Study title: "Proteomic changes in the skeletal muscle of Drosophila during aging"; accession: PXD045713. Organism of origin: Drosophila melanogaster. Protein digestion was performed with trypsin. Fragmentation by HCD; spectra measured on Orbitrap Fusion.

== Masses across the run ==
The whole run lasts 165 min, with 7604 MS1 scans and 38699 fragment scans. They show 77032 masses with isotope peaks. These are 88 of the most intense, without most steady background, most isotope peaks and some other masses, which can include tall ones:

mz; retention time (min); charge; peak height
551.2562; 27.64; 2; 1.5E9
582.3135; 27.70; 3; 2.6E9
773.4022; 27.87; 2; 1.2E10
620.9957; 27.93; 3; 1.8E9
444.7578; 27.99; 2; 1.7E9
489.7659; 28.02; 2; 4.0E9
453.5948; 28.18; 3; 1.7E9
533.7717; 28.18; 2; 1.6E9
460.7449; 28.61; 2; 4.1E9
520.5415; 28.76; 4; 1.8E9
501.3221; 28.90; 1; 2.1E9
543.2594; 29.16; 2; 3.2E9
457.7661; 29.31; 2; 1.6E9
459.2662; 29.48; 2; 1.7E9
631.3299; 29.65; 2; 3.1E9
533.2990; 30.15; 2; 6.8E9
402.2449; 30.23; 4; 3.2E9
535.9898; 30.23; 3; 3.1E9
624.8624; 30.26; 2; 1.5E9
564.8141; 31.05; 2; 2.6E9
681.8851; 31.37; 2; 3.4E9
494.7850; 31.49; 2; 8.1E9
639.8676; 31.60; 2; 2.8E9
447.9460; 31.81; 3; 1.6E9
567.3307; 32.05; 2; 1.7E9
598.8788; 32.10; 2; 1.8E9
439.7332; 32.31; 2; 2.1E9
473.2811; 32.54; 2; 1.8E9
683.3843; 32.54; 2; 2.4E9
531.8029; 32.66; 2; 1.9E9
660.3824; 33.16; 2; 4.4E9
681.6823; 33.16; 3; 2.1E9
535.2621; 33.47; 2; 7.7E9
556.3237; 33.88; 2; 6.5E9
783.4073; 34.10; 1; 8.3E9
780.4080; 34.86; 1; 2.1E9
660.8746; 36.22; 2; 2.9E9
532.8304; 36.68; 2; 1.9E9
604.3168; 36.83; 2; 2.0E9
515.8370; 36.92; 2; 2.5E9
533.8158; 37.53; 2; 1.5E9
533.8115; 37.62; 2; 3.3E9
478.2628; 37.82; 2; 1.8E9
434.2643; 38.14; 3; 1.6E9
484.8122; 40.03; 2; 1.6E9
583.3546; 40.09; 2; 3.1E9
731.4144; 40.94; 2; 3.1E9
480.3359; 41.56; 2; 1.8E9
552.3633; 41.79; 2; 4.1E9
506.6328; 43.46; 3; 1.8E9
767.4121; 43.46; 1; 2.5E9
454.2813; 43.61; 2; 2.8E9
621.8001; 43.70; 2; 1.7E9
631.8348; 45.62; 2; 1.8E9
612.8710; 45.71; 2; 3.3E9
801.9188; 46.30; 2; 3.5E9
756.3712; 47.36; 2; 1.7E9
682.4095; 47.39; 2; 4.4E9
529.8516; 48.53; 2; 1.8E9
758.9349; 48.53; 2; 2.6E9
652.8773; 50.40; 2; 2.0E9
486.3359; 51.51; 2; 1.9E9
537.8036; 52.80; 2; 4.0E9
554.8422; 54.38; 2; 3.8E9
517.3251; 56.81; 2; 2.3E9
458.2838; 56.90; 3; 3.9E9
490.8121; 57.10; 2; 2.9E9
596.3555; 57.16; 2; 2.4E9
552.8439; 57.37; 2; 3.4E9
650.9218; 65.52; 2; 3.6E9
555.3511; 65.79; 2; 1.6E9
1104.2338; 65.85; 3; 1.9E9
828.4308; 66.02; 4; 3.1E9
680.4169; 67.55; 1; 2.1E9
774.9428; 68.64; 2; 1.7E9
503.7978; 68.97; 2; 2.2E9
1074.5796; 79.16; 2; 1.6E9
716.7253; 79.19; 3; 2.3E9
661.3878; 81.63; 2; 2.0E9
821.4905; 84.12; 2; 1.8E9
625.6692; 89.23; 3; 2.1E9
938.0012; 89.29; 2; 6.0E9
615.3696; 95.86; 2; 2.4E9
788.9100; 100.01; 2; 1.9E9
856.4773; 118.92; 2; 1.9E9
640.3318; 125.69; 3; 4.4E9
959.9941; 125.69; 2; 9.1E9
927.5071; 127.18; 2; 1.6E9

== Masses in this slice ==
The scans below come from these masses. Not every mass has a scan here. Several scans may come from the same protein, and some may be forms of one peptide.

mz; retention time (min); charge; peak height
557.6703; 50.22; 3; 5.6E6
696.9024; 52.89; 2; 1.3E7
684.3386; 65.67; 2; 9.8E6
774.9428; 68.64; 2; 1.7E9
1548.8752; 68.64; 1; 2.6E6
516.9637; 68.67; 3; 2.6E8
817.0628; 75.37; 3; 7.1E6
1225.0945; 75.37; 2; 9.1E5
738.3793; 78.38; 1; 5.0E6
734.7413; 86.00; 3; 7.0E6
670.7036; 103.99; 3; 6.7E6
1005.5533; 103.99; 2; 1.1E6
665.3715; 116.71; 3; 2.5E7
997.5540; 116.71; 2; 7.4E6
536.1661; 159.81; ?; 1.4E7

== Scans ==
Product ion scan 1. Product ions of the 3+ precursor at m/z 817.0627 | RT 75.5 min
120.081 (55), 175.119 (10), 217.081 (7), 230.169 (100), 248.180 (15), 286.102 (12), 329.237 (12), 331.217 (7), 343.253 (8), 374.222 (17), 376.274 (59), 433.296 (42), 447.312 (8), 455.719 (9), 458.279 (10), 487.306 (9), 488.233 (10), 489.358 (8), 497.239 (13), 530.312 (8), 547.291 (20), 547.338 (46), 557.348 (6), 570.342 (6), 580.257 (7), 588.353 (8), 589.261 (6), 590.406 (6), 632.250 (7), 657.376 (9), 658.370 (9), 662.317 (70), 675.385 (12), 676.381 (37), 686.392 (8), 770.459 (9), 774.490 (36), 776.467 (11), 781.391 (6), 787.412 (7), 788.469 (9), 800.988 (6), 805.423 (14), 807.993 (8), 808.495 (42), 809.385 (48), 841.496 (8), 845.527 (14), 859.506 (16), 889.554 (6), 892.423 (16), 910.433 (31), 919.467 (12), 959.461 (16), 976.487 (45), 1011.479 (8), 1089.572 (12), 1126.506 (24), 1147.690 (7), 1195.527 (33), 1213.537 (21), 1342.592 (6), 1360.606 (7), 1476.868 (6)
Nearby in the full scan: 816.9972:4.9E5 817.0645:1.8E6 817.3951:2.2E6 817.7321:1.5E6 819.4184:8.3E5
Explained peaks:
* 120.081 = imm. F
* 217.081 = internal-TD
* 230.169 = cleaved tag
* 331.217 = b_1
* 376.274 = y_1
* 433.296 = y_2
* 530.312 = y_3-NH3
* 547.291 = b_3
* 547.338 = y_3
* 658.370 = y_4-H2O
* 662.317 = b_4
* 676.381 = y_4
* 781.391 = a_5
* 787.412 = y_5-H2O
* 805.423 = y_5
* 809.385 = b_5
* 892.423 = b_6-H2O
* 910.433 = b_6
* 919.467 = y_6
* 959.461 = y_7-NH3
* 976.487 = y_7
* 1011.479 = b_7
* 1089.572 = y_8
* 1126.506 = b_8
* 1195.527 = b_9-H2O
* 1213.537 = b_9
* 1342.592 = b_10-H2O
* 1360.606 = b_10
Hits:
1. [TMT6plex]-TTDDFTTDSFLGNEENGK[TMT6plex] [confident, 99%]
Protein: RE03989p (Dmel\CG6830, Q9VGJ8)

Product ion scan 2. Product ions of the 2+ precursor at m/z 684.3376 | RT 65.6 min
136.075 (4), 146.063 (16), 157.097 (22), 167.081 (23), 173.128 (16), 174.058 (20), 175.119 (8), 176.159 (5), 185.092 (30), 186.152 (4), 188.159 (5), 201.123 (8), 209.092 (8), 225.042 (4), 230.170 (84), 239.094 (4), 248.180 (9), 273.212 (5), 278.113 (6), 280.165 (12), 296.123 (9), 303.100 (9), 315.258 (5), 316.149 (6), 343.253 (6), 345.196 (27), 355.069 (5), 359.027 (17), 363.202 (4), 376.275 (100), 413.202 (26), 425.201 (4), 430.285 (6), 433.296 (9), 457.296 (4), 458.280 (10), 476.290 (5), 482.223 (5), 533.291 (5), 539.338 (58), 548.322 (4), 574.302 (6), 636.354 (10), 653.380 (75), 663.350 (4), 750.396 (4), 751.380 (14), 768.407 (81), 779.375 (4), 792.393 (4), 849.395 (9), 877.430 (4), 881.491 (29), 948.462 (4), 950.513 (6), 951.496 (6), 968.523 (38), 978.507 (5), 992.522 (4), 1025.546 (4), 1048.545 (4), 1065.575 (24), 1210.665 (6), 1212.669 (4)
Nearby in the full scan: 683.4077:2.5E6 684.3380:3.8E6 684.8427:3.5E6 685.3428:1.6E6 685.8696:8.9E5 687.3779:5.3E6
Explained peaks:
* 136.075 = imm. Y
* 146.063 = a_1
* 157.097 = internal-PS-CO
* 167.081 = internal-PS-H2O
* 173.128 = internal-SL-CO
* 174.058 = b_1
* 185.092 = internal-PS
* 201.123 = internal-SL
* 230.170 = cleaved tag
* 278.113 = internal-NY
* 303.100 = b_2
* 316.149 = internal-SLD
* 376.275 = y_1
* 413.202 = internal-PSLD
* 533.291 = y_7++
* 539.338 = y_2
* 636.354 = y_3-NH3
* 653.380 = y_3
* 750.396 = y_4-H2O
* 751.380 = y_4-NH3
* 768.407 = y_4
* 881.491 = y_5
* 950.513 = y_6-H2O
* 951.496 = y_6-NH3
* 968.523 = y_6
* 1048.545 = y_7-NH3
* 1065.575 = y_7
Hits:
1. [Acetyl]-MEPSLDNYK[TMT6plex] [confident, 99%]
Protein: Phospholipase A2 activating protein homolog (Plap, Q9GUB1)

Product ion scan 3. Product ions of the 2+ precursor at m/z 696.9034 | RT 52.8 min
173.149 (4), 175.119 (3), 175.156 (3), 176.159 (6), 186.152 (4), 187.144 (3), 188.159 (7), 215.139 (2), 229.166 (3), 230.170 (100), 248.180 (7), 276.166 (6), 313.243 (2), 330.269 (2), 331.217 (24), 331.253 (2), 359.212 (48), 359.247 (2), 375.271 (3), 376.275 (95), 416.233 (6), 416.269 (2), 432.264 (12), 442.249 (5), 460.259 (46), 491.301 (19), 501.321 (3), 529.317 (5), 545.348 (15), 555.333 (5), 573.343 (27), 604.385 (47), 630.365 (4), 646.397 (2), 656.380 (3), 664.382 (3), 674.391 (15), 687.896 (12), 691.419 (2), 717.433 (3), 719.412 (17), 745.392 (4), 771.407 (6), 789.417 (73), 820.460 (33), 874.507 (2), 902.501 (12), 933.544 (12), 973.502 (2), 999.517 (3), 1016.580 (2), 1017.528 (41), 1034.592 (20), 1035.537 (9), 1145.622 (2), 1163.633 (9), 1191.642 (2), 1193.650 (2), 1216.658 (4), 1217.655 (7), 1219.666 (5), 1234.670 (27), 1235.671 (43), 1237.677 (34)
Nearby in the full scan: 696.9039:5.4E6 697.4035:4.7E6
Explained peaks:
* 187.144 = internal-TI-CO
* 215.139 = internal-TI
* 230.170 = cleaved tag
* 331.217 = a_1
* 359.212 = b_1
* 359.247 = y_1-NH3
* 376.275 = y_1
* 432.264 = a_2
* 442.249 = b_2-H2O
* 460.259 = b_2
* 491.301 = y_2
* 545.348 = a_3
* 555.333 = b_3-H2O
* 573.343 = b_3
* 604.385 = y_3
* 646.397 = a_4
* 656.380 = b_4-H2O
* 674.391 = b_4
* 687.896 = prec-H2O++
* 719.412 = y_4
* 771.407 = b_5-H2O
* 789.417 = b_5
* 820.460 = y_5
* 874.507 = a_6
* 902.501 = b_6
* 933.544 = y_6
* 999.517 = b_7-H2O
* 1016.580 = y_7-H2O
* 1017.528 = b_7
* 1034.592 = y_7
Hits:
1. [TMT6plex]-ETITDLDK[TMT6plex] [confident, 99%]
Protein: Reticulocalbin-3 (scf, Q9W0H8)

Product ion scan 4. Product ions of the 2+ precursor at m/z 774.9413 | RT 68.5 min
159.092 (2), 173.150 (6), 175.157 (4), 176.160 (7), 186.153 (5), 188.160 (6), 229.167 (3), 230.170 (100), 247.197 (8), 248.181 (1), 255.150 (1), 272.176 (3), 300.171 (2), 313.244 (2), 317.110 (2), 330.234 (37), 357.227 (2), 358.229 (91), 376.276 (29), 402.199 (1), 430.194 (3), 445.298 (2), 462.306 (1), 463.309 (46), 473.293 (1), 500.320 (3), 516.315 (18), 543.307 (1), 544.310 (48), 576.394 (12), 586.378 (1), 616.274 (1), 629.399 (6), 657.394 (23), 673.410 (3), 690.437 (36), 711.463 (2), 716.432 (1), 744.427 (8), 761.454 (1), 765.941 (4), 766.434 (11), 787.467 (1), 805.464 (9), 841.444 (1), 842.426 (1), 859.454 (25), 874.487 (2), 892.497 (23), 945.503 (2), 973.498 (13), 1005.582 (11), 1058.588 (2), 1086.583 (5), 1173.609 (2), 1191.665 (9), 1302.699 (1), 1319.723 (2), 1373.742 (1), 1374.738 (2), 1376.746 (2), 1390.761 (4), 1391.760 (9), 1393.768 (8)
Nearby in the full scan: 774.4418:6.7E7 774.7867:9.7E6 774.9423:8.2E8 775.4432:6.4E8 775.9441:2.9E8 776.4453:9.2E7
Explained peaks:
* 159.092 = imm. W
* 230.170 = cleaved tag
* 272.176 = internal-WL-CO
* 300.171 = internal-WL
* 317.110 = internal-SDN
* 330.234 = a_1
* 358.229 = b_1
* 376.276 = y_1
* 430.194 = internal-LSDN
* 445.298 = y_2-H2O
* 463.309 = y_2
* 516.315 = a_2
* 544.310 = b_2
* 576.394 = y_3
* 629.399 = a_3
* 657.394 = b_3
* 673.410 = y_4-NH3
* 690.437 = y_4
* 716.432 = a_4
* 744.427 = b_4
* 765.941 = prec-H2O++
* 766.434 = prec-NH3++
* 805.464 = y_5
* 841.444 = b_5-H2O
* 842.426 = b_5-NH3
* 859.454 = b_5
* 874.487 = y_6-H2O
* 892.497 = y_6
* 945.503 = a_6
* 973.498 = b_6
* 1005.582 = y_7
* 1058.588 = a_7
* 1086.583 = b_7
* 1173.609 = b_8
* 1191.665 = y_8
Hits:
1. [TMT6plex]-QWLSDNISK[TMT6plex] [confident, 99%]
Protein: Triosephosphate isomerase (Tpi, P29613)

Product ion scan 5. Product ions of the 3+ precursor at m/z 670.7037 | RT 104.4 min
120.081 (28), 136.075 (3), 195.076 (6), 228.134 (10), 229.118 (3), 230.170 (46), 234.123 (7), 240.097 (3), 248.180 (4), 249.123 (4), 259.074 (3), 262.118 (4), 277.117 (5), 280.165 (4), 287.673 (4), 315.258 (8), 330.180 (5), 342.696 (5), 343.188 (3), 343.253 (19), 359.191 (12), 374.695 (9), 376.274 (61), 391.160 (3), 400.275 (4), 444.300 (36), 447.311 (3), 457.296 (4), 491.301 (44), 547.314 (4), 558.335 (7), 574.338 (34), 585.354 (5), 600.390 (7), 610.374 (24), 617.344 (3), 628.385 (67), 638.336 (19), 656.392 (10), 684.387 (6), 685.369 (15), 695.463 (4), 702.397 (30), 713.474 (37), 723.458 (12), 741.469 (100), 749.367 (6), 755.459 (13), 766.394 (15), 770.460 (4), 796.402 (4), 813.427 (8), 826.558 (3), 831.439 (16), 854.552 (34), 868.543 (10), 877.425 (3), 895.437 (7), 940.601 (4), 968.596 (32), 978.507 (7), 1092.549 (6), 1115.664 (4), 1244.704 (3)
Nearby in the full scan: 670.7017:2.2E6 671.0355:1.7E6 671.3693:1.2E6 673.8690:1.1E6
Explained peaks:
* 120.081 = imm. F
* 228.134 = internal-LN
* 230.170 = cleaved tag
* 234.123 = internal-NF-CO
* 249.123 = internal-FE-CO
* 262.118 = internal-NF
* 277.117 = internal-FE
* 315.258 = a_1
* 343.253 = b_1
* 374.695 = y_4-H2O++
* 376.274 = y_1
* 391.160 = internal-NFE
* 444.300 = b_2
* 491.301 = y_2
* 574.338 = y_3-CH4SO
* 600.390 = a_4
* 610.374 = b_4-H2O
* 628.385 = b_4
* 638.336 = y_3
* 702.397 = y_4-CH4SO
* 713.474 = a_5
* 723.458 = b_5-H2O
* 741.469 = b_5
* 749.367 = y_4-NH3
* 766.394 = y_4
* 826.558 = a_6
* 831.439 = y_5-CH4SO
* 854.552 = b_6
* 877.425 = y_5-H2O
* 895.437 = y_5
* 940.601 = a_7
* 968.596 = b_7
* 978.507 = y_6-CH4SO
* 1092.549 = y_7-CH4SO
* 1115.664 = b_8
* 1244.704 = b_9
Hits:
1. [TMT6plex]-ITPSILNFEQM[Oxidation]DK[TMT6plex] [confident, 99%]
Protein: Phosphoserine aminotransferase (Psat, Q9VAN0)

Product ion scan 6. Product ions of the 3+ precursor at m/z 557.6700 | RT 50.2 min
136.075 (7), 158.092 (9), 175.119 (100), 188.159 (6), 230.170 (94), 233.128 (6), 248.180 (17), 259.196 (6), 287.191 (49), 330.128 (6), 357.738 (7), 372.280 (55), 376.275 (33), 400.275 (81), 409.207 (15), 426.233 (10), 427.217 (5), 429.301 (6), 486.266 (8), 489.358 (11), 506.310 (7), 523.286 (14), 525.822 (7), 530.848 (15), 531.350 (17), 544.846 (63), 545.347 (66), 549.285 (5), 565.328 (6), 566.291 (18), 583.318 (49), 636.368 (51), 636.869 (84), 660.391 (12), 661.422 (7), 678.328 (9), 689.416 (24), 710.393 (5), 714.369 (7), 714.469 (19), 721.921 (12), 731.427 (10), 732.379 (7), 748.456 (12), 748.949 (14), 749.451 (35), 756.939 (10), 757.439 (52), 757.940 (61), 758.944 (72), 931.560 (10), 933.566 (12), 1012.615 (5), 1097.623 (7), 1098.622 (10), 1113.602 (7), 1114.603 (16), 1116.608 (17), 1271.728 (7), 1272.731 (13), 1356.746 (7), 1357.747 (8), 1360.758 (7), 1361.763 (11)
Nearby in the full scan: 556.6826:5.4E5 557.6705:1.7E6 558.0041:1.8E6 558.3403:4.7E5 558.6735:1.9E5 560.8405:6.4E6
Explained peaks:
* 136.075 = imm. Y
* 158.092 = y_1-NH3
* 175.119 = y_1
* 230.170 = cleaved tag
* 259.196 = a_1
* 287.191 = b_1
* 372.280 = a_2
* 400.275 = b_2
* 409.207 = internal-PPVD
* 486.266 = y_4
* 506.310 = y_7++
* 544.846 = b_6++
* 545.347 = b_6++ isotope
* 566.291 = y_5-NH3
* 583.318 = y_5
* 636.368 = y_9++
* 660.391 = b_4
* 689.416 = internal-PYAK[TMT6plex]
* 731.427 = b_5
* 748.949 = b_10++
* 1271.728 = y_9
Hits:
1. [TMT6plex]-GIPYAK[TMT6plex]PPVDR [confident, 99%]
Protein: Neurotactin (Nrt, P23654)

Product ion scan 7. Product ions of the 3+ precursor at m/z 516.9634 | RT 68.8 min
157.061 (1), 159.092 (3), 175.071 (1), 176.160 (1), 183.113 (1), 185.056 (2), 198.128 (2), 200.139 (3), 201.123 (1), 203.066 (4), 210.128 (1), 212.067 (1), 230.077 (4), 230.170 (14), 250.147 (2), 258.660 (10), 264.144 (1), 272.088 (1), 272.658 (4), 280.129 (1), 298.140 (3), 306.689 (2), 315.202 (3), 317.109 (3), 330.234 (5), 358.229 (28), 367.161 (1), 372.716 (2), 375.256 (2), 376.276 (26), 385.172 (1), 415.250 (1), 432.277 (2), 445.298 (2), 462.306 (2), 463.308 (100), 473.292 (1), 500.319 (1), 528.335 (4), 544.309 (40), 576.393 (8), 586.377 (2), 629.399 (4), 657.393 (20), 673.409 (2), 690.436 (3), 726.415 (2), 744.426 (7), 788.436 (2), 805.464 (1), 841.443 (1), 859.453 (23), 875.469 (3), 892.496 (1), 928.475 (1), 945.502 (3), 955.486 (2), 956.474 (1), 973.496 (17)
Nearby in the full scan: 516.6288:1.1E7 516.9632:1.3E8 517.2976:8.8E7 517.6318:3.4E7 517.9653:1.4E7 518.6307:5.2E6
Same neutral mass as scan 4, at another charge and at about the same time. Shared peaks include scan 4's b_5, b_6, y_1, y_2, y_3, y_4, y_5 and y_6.
Explained peaks:
* 159.092 = imm. W
* 175.071 = internal-SD-CO
* 183.113 = internal-LS-H2O
* 185.056 = internal-SD-H2O
* 201.123 = internal-LS
* 203.066 = internal-SD
* 230.077 = internal-DN
* 230.170 = cleaved tag
* 317.109 = internal-SDN
* 330.234 = a_1
* 358.229 = b_1
* 376.276 = y_1
* 445.298 = y_2-H2O
* 463.308 = y_2
* 544.309 = b_2
* 576.393 = y_3
* 629.399 = a_3
* 657.393 = b_3
* 673.409 = y_4-NH3
* 690.436 = y_4
* 726.415 = b_4-H2O
* 744.426 = b_4
* 788.436 = y_5-NH3
* 805.464 = y_5
* 841.443 = b_5-H2O
* 859.453 = b_5
* 875.469 = y_6-NH3
* 892.496 = y_6
* 945.502 = a_6
* 955.486 = b_6-H2O
* 956.474 = b_6-NH3
* 973.496 = b_6
Hits:
1. [TMT6plex]-QWLSDNISK[TMT6plex] [confident, 99%]
Protein: Triosephosphate isomerase (Tpi, P29613)

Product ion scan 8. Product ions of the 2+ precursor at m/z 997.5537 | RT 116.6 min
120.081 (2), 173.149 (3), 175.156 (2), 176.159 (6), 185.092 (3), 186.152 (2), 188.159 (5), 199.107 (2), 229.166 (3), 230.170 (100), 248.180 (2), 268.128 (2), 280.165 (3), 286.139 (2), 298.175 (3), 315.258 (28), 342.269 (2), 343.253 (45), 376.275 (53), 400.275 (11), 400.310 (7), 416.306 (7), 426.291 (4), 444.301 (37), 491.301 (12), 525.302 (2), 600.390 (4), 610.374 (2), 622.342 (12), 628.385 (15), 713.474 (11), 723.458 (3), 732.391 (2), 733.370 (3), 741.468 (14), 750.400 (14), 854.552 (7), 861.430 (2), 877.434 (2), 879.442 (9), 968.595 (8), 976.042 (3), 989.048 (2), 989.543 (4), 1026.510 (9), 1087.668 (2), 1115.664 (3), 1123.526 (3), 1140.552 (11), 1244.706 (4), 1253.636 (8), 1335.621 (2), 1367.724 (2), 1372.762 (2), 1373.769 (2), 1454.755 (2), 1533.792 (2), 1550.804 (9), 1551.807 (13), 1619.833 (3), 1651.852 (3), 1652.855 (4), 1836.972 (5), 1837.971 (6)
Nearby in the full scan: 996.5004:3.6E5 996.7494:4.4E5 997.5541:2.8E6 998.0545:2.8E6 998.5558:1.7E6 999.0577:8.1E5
Against scan 5, the neutral mass is about 16.00 Da lighter. Recurring here: scan 5's b_4, b_5, b_6, b_7, b_8, b_9, y_1 and y_2. Shifted by that mass: scan 5's y_3 to 622.342, y_4 to 750.400, y_5 to 879.442.
Explained peaks:
* 120.081 = imm. F
* 185.092 = internal-PS
* 199.107 = internal-TP
* 230.170 = cleaved tag
* 268.128 = internal-TPS-H2O
* 280.165 = internal-PSI-H2O
* 286.139 = internal-TPS
* 298.175 = internal-PSI
* 315.258 = a_1
* 343.253 = b_1
* 376.275 = y_1
* 416.306 = a_2
* 426.291 = b_2-H2O
* 444.301 = b_2
* 491.301 = y_2
* 525.302 = internal-PSILN
* 600.390 = a_4
* 610.374 = b_4-H2O
* 622.342 = y_3
* 628.385 = b_4
* 713.474 = a_5
* 723.458 = b_5-H2O
* 732.391 = y_4-H2O
* 733.370 = y_4-NH3
* 741.468 = b_5
* 750.400 = y_4
* 854.552 = b_6
* 861.430 = y_5-H2O
* 879.442 = y_5
* 968.595 = b_7
* 989.048 = prec-NH3++
* 989.543 = prec-NH3++ isotope
* 1026.510 = y_6
* 1087.668 = a_8
* 1115.664 = b_8
* 1123.526 = y_7-NH3
* 1140.552 = y_7
* 1244.706 = b_9
* 1253.636 = y_8
* 1372.762 = b_10
* 1373.769 = b_10 isotope
* 1550.804 = y_11
* 1551.807 = y_11 isotope
* 1651.852 = y_12
* 1652.855 = y_12 isotope
Hits:
1. [TMT6plex]-ITPSILNFEQMDK[TMT6plex] [confident, 99%]
Protein: Phosphoserine aminotransferase (Psat, Q9VAN0)

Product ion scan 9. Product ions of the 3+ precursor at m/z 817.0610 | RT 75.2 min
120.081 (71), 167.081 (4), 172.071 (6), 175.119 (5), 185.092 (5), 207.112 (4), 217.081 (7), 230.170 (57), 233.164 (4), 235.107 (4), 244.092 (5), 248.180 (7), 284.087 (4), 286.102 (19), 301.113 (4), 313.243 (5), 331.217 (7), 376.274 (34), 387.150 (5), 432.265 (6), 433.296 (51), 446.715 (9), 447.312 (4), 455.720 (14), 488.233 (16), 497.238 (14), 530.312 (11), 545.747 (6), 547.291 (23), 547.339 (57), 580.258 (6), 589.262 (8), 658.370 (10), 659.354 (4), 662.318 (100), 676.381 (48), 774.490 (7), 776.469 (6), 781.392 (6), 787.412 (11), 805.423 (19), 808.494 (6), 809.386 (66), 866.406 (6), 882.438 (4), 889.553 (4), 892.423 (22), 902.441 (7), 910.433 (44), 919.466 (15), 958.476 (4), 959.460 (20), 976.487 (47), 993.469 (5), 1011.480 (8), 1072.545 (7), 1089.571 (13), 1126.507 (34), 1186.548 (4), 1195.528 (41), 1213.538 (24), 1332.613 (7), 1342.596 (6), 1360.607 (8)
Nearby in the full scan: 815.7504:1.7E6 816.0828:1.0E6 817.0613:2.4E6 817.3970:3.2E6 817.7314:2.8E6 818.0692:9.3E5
The same precursor as scan 1 and at about the same time. Shared peaks include scan 1's y_1, y_2, y_3, y_4, y_5, y_6, y_7 and y_8.
Explained peaks:
* 120.081 = imm. F
* 172.071 = internal-GN
* 207.112 = internal-SF-CO
* 217.081 = internal-TD
* 230.170 = cleaved tag
* 235.107 = internal-SF
* 244.092 = internal-NE
* 301.113 = internal-GNE
* 331.217 = b_1
* 376.274 = y_1
* 432.265 = b_2
* 433.296 = y_2
* 530.312 = y_3-NH3
* 547.291 = b_3
* 547.339 = y_3
* 658.370 = y_4-H2O
* 659.354 = y_4-NH3
* 662.318 = b_4
* 676.381 = y_4
* 781.392 = a_5
* 787.412 = y_5-H2O
* 805.423 = y_5
* 809.386 = b_5
* 882.438 = a_6
* 892.423 = b_6-H2O
* 902.441 = y_6-NH3
* 910.433 = b_6
* 919.466 = y_6
* 958.476 = y_7-H2O
* 959.460 = y_7-NH3
* 976.487 = y_7
* 993.469 = b_7-H2O
* 1011.480 = b_7
* 1072.545 = y_8-NH3
* 1089.571 = y_8
* 1126.507 = b_8
* 1195.528 = b_9-H2O
* 1213.538 = b_9
* 1332.613 = a_10
* 1342.596 = b_10-H2O
* 1360.607 = b_10
Hits:
1. [TMT6plex]-TTDDFTTDSFLGNEENGK[TMT6plex] [confident, 99%]
Protein: RE03989p (Dmel\CG6830, Q9VGJ8)

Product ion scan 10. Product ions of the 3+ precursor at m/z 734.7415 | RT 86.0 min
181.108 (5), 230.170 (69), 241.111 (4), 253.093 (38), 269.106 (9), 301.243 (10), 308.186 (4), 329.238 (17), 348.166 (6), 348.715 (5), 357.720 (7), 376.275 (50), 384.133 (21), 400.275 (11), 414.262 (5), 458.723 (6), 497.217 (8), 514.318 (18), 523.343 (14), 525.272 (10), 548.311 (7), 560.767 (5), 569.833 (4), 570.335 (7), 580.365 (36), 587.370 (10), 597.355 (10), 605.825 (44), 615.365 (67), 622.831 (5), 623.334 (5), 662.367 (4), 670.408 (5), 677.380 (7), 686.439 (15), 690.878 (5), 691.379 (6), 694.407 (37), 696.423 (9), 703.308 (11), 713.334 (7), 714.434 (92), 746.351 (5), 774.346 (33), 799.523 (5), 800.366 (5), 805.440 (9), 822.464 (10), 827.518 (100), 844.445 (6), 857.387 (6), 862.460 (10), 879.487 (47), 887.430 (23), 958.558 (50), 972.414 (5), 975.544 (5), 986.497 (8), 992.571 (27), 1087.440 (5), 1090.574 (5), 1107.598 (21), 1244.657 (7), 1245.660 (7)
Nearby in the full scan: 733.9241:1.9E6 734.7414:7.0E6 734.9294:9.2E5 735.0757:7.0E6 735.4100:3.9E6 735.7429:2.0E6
Explained peaks:
* 230.170 = cleaved tag
* 241.111 = internal-MH-CO
* 253.093 = internal-HD
* 269.106 = internal-MH
* 301.243 = a_1
* 329.238 = b_1
* 376.275 = y_1
* 384.133 = internal-MHD
* 400.275 = b_2
* 497.217 = internal-LMHD
* 514.318 = b_3
* 523.343 = y_2
* 548.311 = b_8++
* 580.365 = y_3
* 587.370 = a_4
* 597.355 = b_4-H2O
* 605.825 = b_9++
* 615.365 = b_4
* 622.831 = y_9++
* 623.334 = y_9++ isotope
* 662.367 = b_10++
* 677.380 = y_4-NH3
* 686.439 = a_5
* 690.878 = b_11++
* 691.379 = b_11++ isotope
* 694.407 = y_4
* 696.423 = b_5-H2O
* 714.434 = b_5
* 799.523 = a_6
* 805.440 = y_5-NH3
* 822.464 = y_5
* 827.518 = b_6
* 862.460 = y_6-NH3
* 879.487 = y_6
* 958.558 = b_7
* 975.544 = y_7-NH3
* 992.571 = y_7
* 1090.574 = y_8-NH3
* 1107.598 = y_8
* 1244.657 = y_9
* 1245.660 = y_9 isotope
Hits:
1. [TMT6plex]-VANTVLMHDLGQNGFK[TMT6plex] [confident, 99%]
Protein: RE03989p (Dmel\CG6830, Q9VGJ8)

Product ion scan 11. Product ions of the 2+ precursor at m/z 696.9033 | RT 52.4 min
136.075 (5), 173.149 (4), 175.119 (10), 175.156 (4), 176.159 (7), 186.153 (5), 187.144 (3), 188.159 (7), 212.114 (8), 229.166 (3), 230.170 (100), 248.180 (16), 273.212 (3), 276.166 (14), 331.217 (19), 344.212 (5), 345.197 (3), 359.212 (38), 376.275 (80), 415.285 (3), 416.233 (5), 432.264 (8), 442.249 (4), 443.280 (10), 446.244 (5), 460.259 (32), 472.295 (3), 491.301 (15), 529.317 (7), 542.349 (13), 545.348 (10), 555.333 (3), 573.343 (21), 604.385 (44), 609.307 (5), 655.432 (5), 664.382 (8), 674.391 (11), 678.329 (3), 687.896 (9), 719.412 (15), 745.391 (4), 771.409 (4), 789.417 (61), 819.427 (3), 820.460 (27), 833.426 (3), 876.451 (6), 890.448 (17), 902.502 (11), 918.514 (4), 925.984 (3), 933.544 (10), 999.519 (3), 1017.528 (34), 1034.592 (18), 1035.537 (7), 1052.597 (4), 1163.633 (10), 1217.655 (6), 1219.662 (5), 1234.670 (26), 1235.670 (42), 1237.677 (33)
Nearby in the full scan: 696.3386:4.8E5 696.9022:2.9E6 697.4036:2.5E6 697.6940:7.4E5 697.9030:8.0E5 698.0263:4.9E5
Same precursor as scan 3 and at about the same time. Shared peaks include that scan's b_7, y_1, y_2, y_3, y_4, y_5, y_6 and y_7.
Explained peaks:
* 230.170 = cleaved tag
* 331.217 = a_1
* 359.212 = b_1
* 376.275 = y_1
* 432.264 = a_2
* 442.249 = b_2-H2O
* 460.259 = b_2
* 491.301 = y_2
* 545.348 = a_3
* 555.333 = b_3-H2O
* 573.343 = b_3
* 604.385 = y_3
* 674.391 = b_4
* 687.896 = prec-H2O++
* 719.412 = y_4
* 771.409 = b_5-H2O
* 789.417 = b_5
* 820.460 = y_5
* 902.502 = b_6
* 933.544 = y_6
* 999.519 = b_7-H2O
* 1017.528 = b_7
* 1034.592 = y_7
Hits:
1. [TMT6plex]-ETITDLDK[TMT6plex] [confident, 99%]
Protein: Reticulocalbin-3 (scf, Q9W0H8)

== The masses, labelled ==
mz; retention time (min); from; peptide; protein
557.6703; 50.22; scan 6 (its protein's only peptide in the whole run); [TMT6plex]-GIPYAK[TMT6plex]PPVDR; Nrt (rests on one peptide)
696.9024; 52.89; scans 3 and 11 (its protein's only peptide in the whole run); [TMT6plex]-ETITDLDK[TMT6plex]; scf (rests on one peptide)
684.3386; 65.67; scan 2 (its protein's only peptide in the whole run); [Acetyl]-MEPSLDNYK[TMT6plex]; Plap (rests on one peptide)
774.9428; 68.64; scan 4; [TMT6plex]-QWLSDNISK[TMT6plex]; Tpi
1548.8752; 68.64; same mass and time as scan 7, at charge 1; [TMT6plex]-QWLSDNISK[TMT6plex]; Tpi
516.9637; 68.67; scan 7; [TMT6plex]-QWLSDNISK[TMT6plex]; Tpi
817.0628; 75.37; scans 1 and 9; [TMT6plex]-TTDDFTTDSFLGNEENGK[TMT6plex]; RE03989p (Q9VGJ8)
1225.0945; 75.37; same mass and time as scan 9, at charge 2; [TMT6plex]-TTDDFTTDSFLGNEENGK[TMT6plex]; RE03989p (Q9VGJ8)
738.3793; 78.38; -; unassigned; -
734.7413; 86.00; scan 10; [TMT6plex]-VANTVLMHDLGQNGFK[TMT6plex]; RE03989p (Q9VGJ8)
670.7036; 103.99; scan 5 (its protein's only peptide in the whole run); [TMT6plex]-ITPSILNFEQM[Oxidation]DK[TMT6plex]; Psat (rests on one peptide)
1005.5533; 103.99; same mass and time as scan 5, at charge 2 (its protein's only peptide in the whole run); [TMT6plex]-ITPSILNFEQM[Oxidation]DK[TMT6plex]; Psat (rests on one peptide)
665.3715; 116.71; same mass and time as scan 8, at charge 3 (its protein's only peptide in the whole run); [TMT6plex]-ITPSILNFEQMDK[TMT6plex]; Psat (rests on one peptide)
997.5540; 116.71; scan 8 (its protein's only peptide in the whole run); [TMT6plex]-ITPSILNFEQMDK[TMT6plex]; Psat (rests on one peptide)
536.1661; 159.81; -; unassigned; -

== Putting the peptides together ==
- Scans 1, 9 and 10: 2 peptides of RE03989p (Dmel\CG6830, Q9VGJ8). These scans cover residues 170-185 and 836-853 of its 891 residues.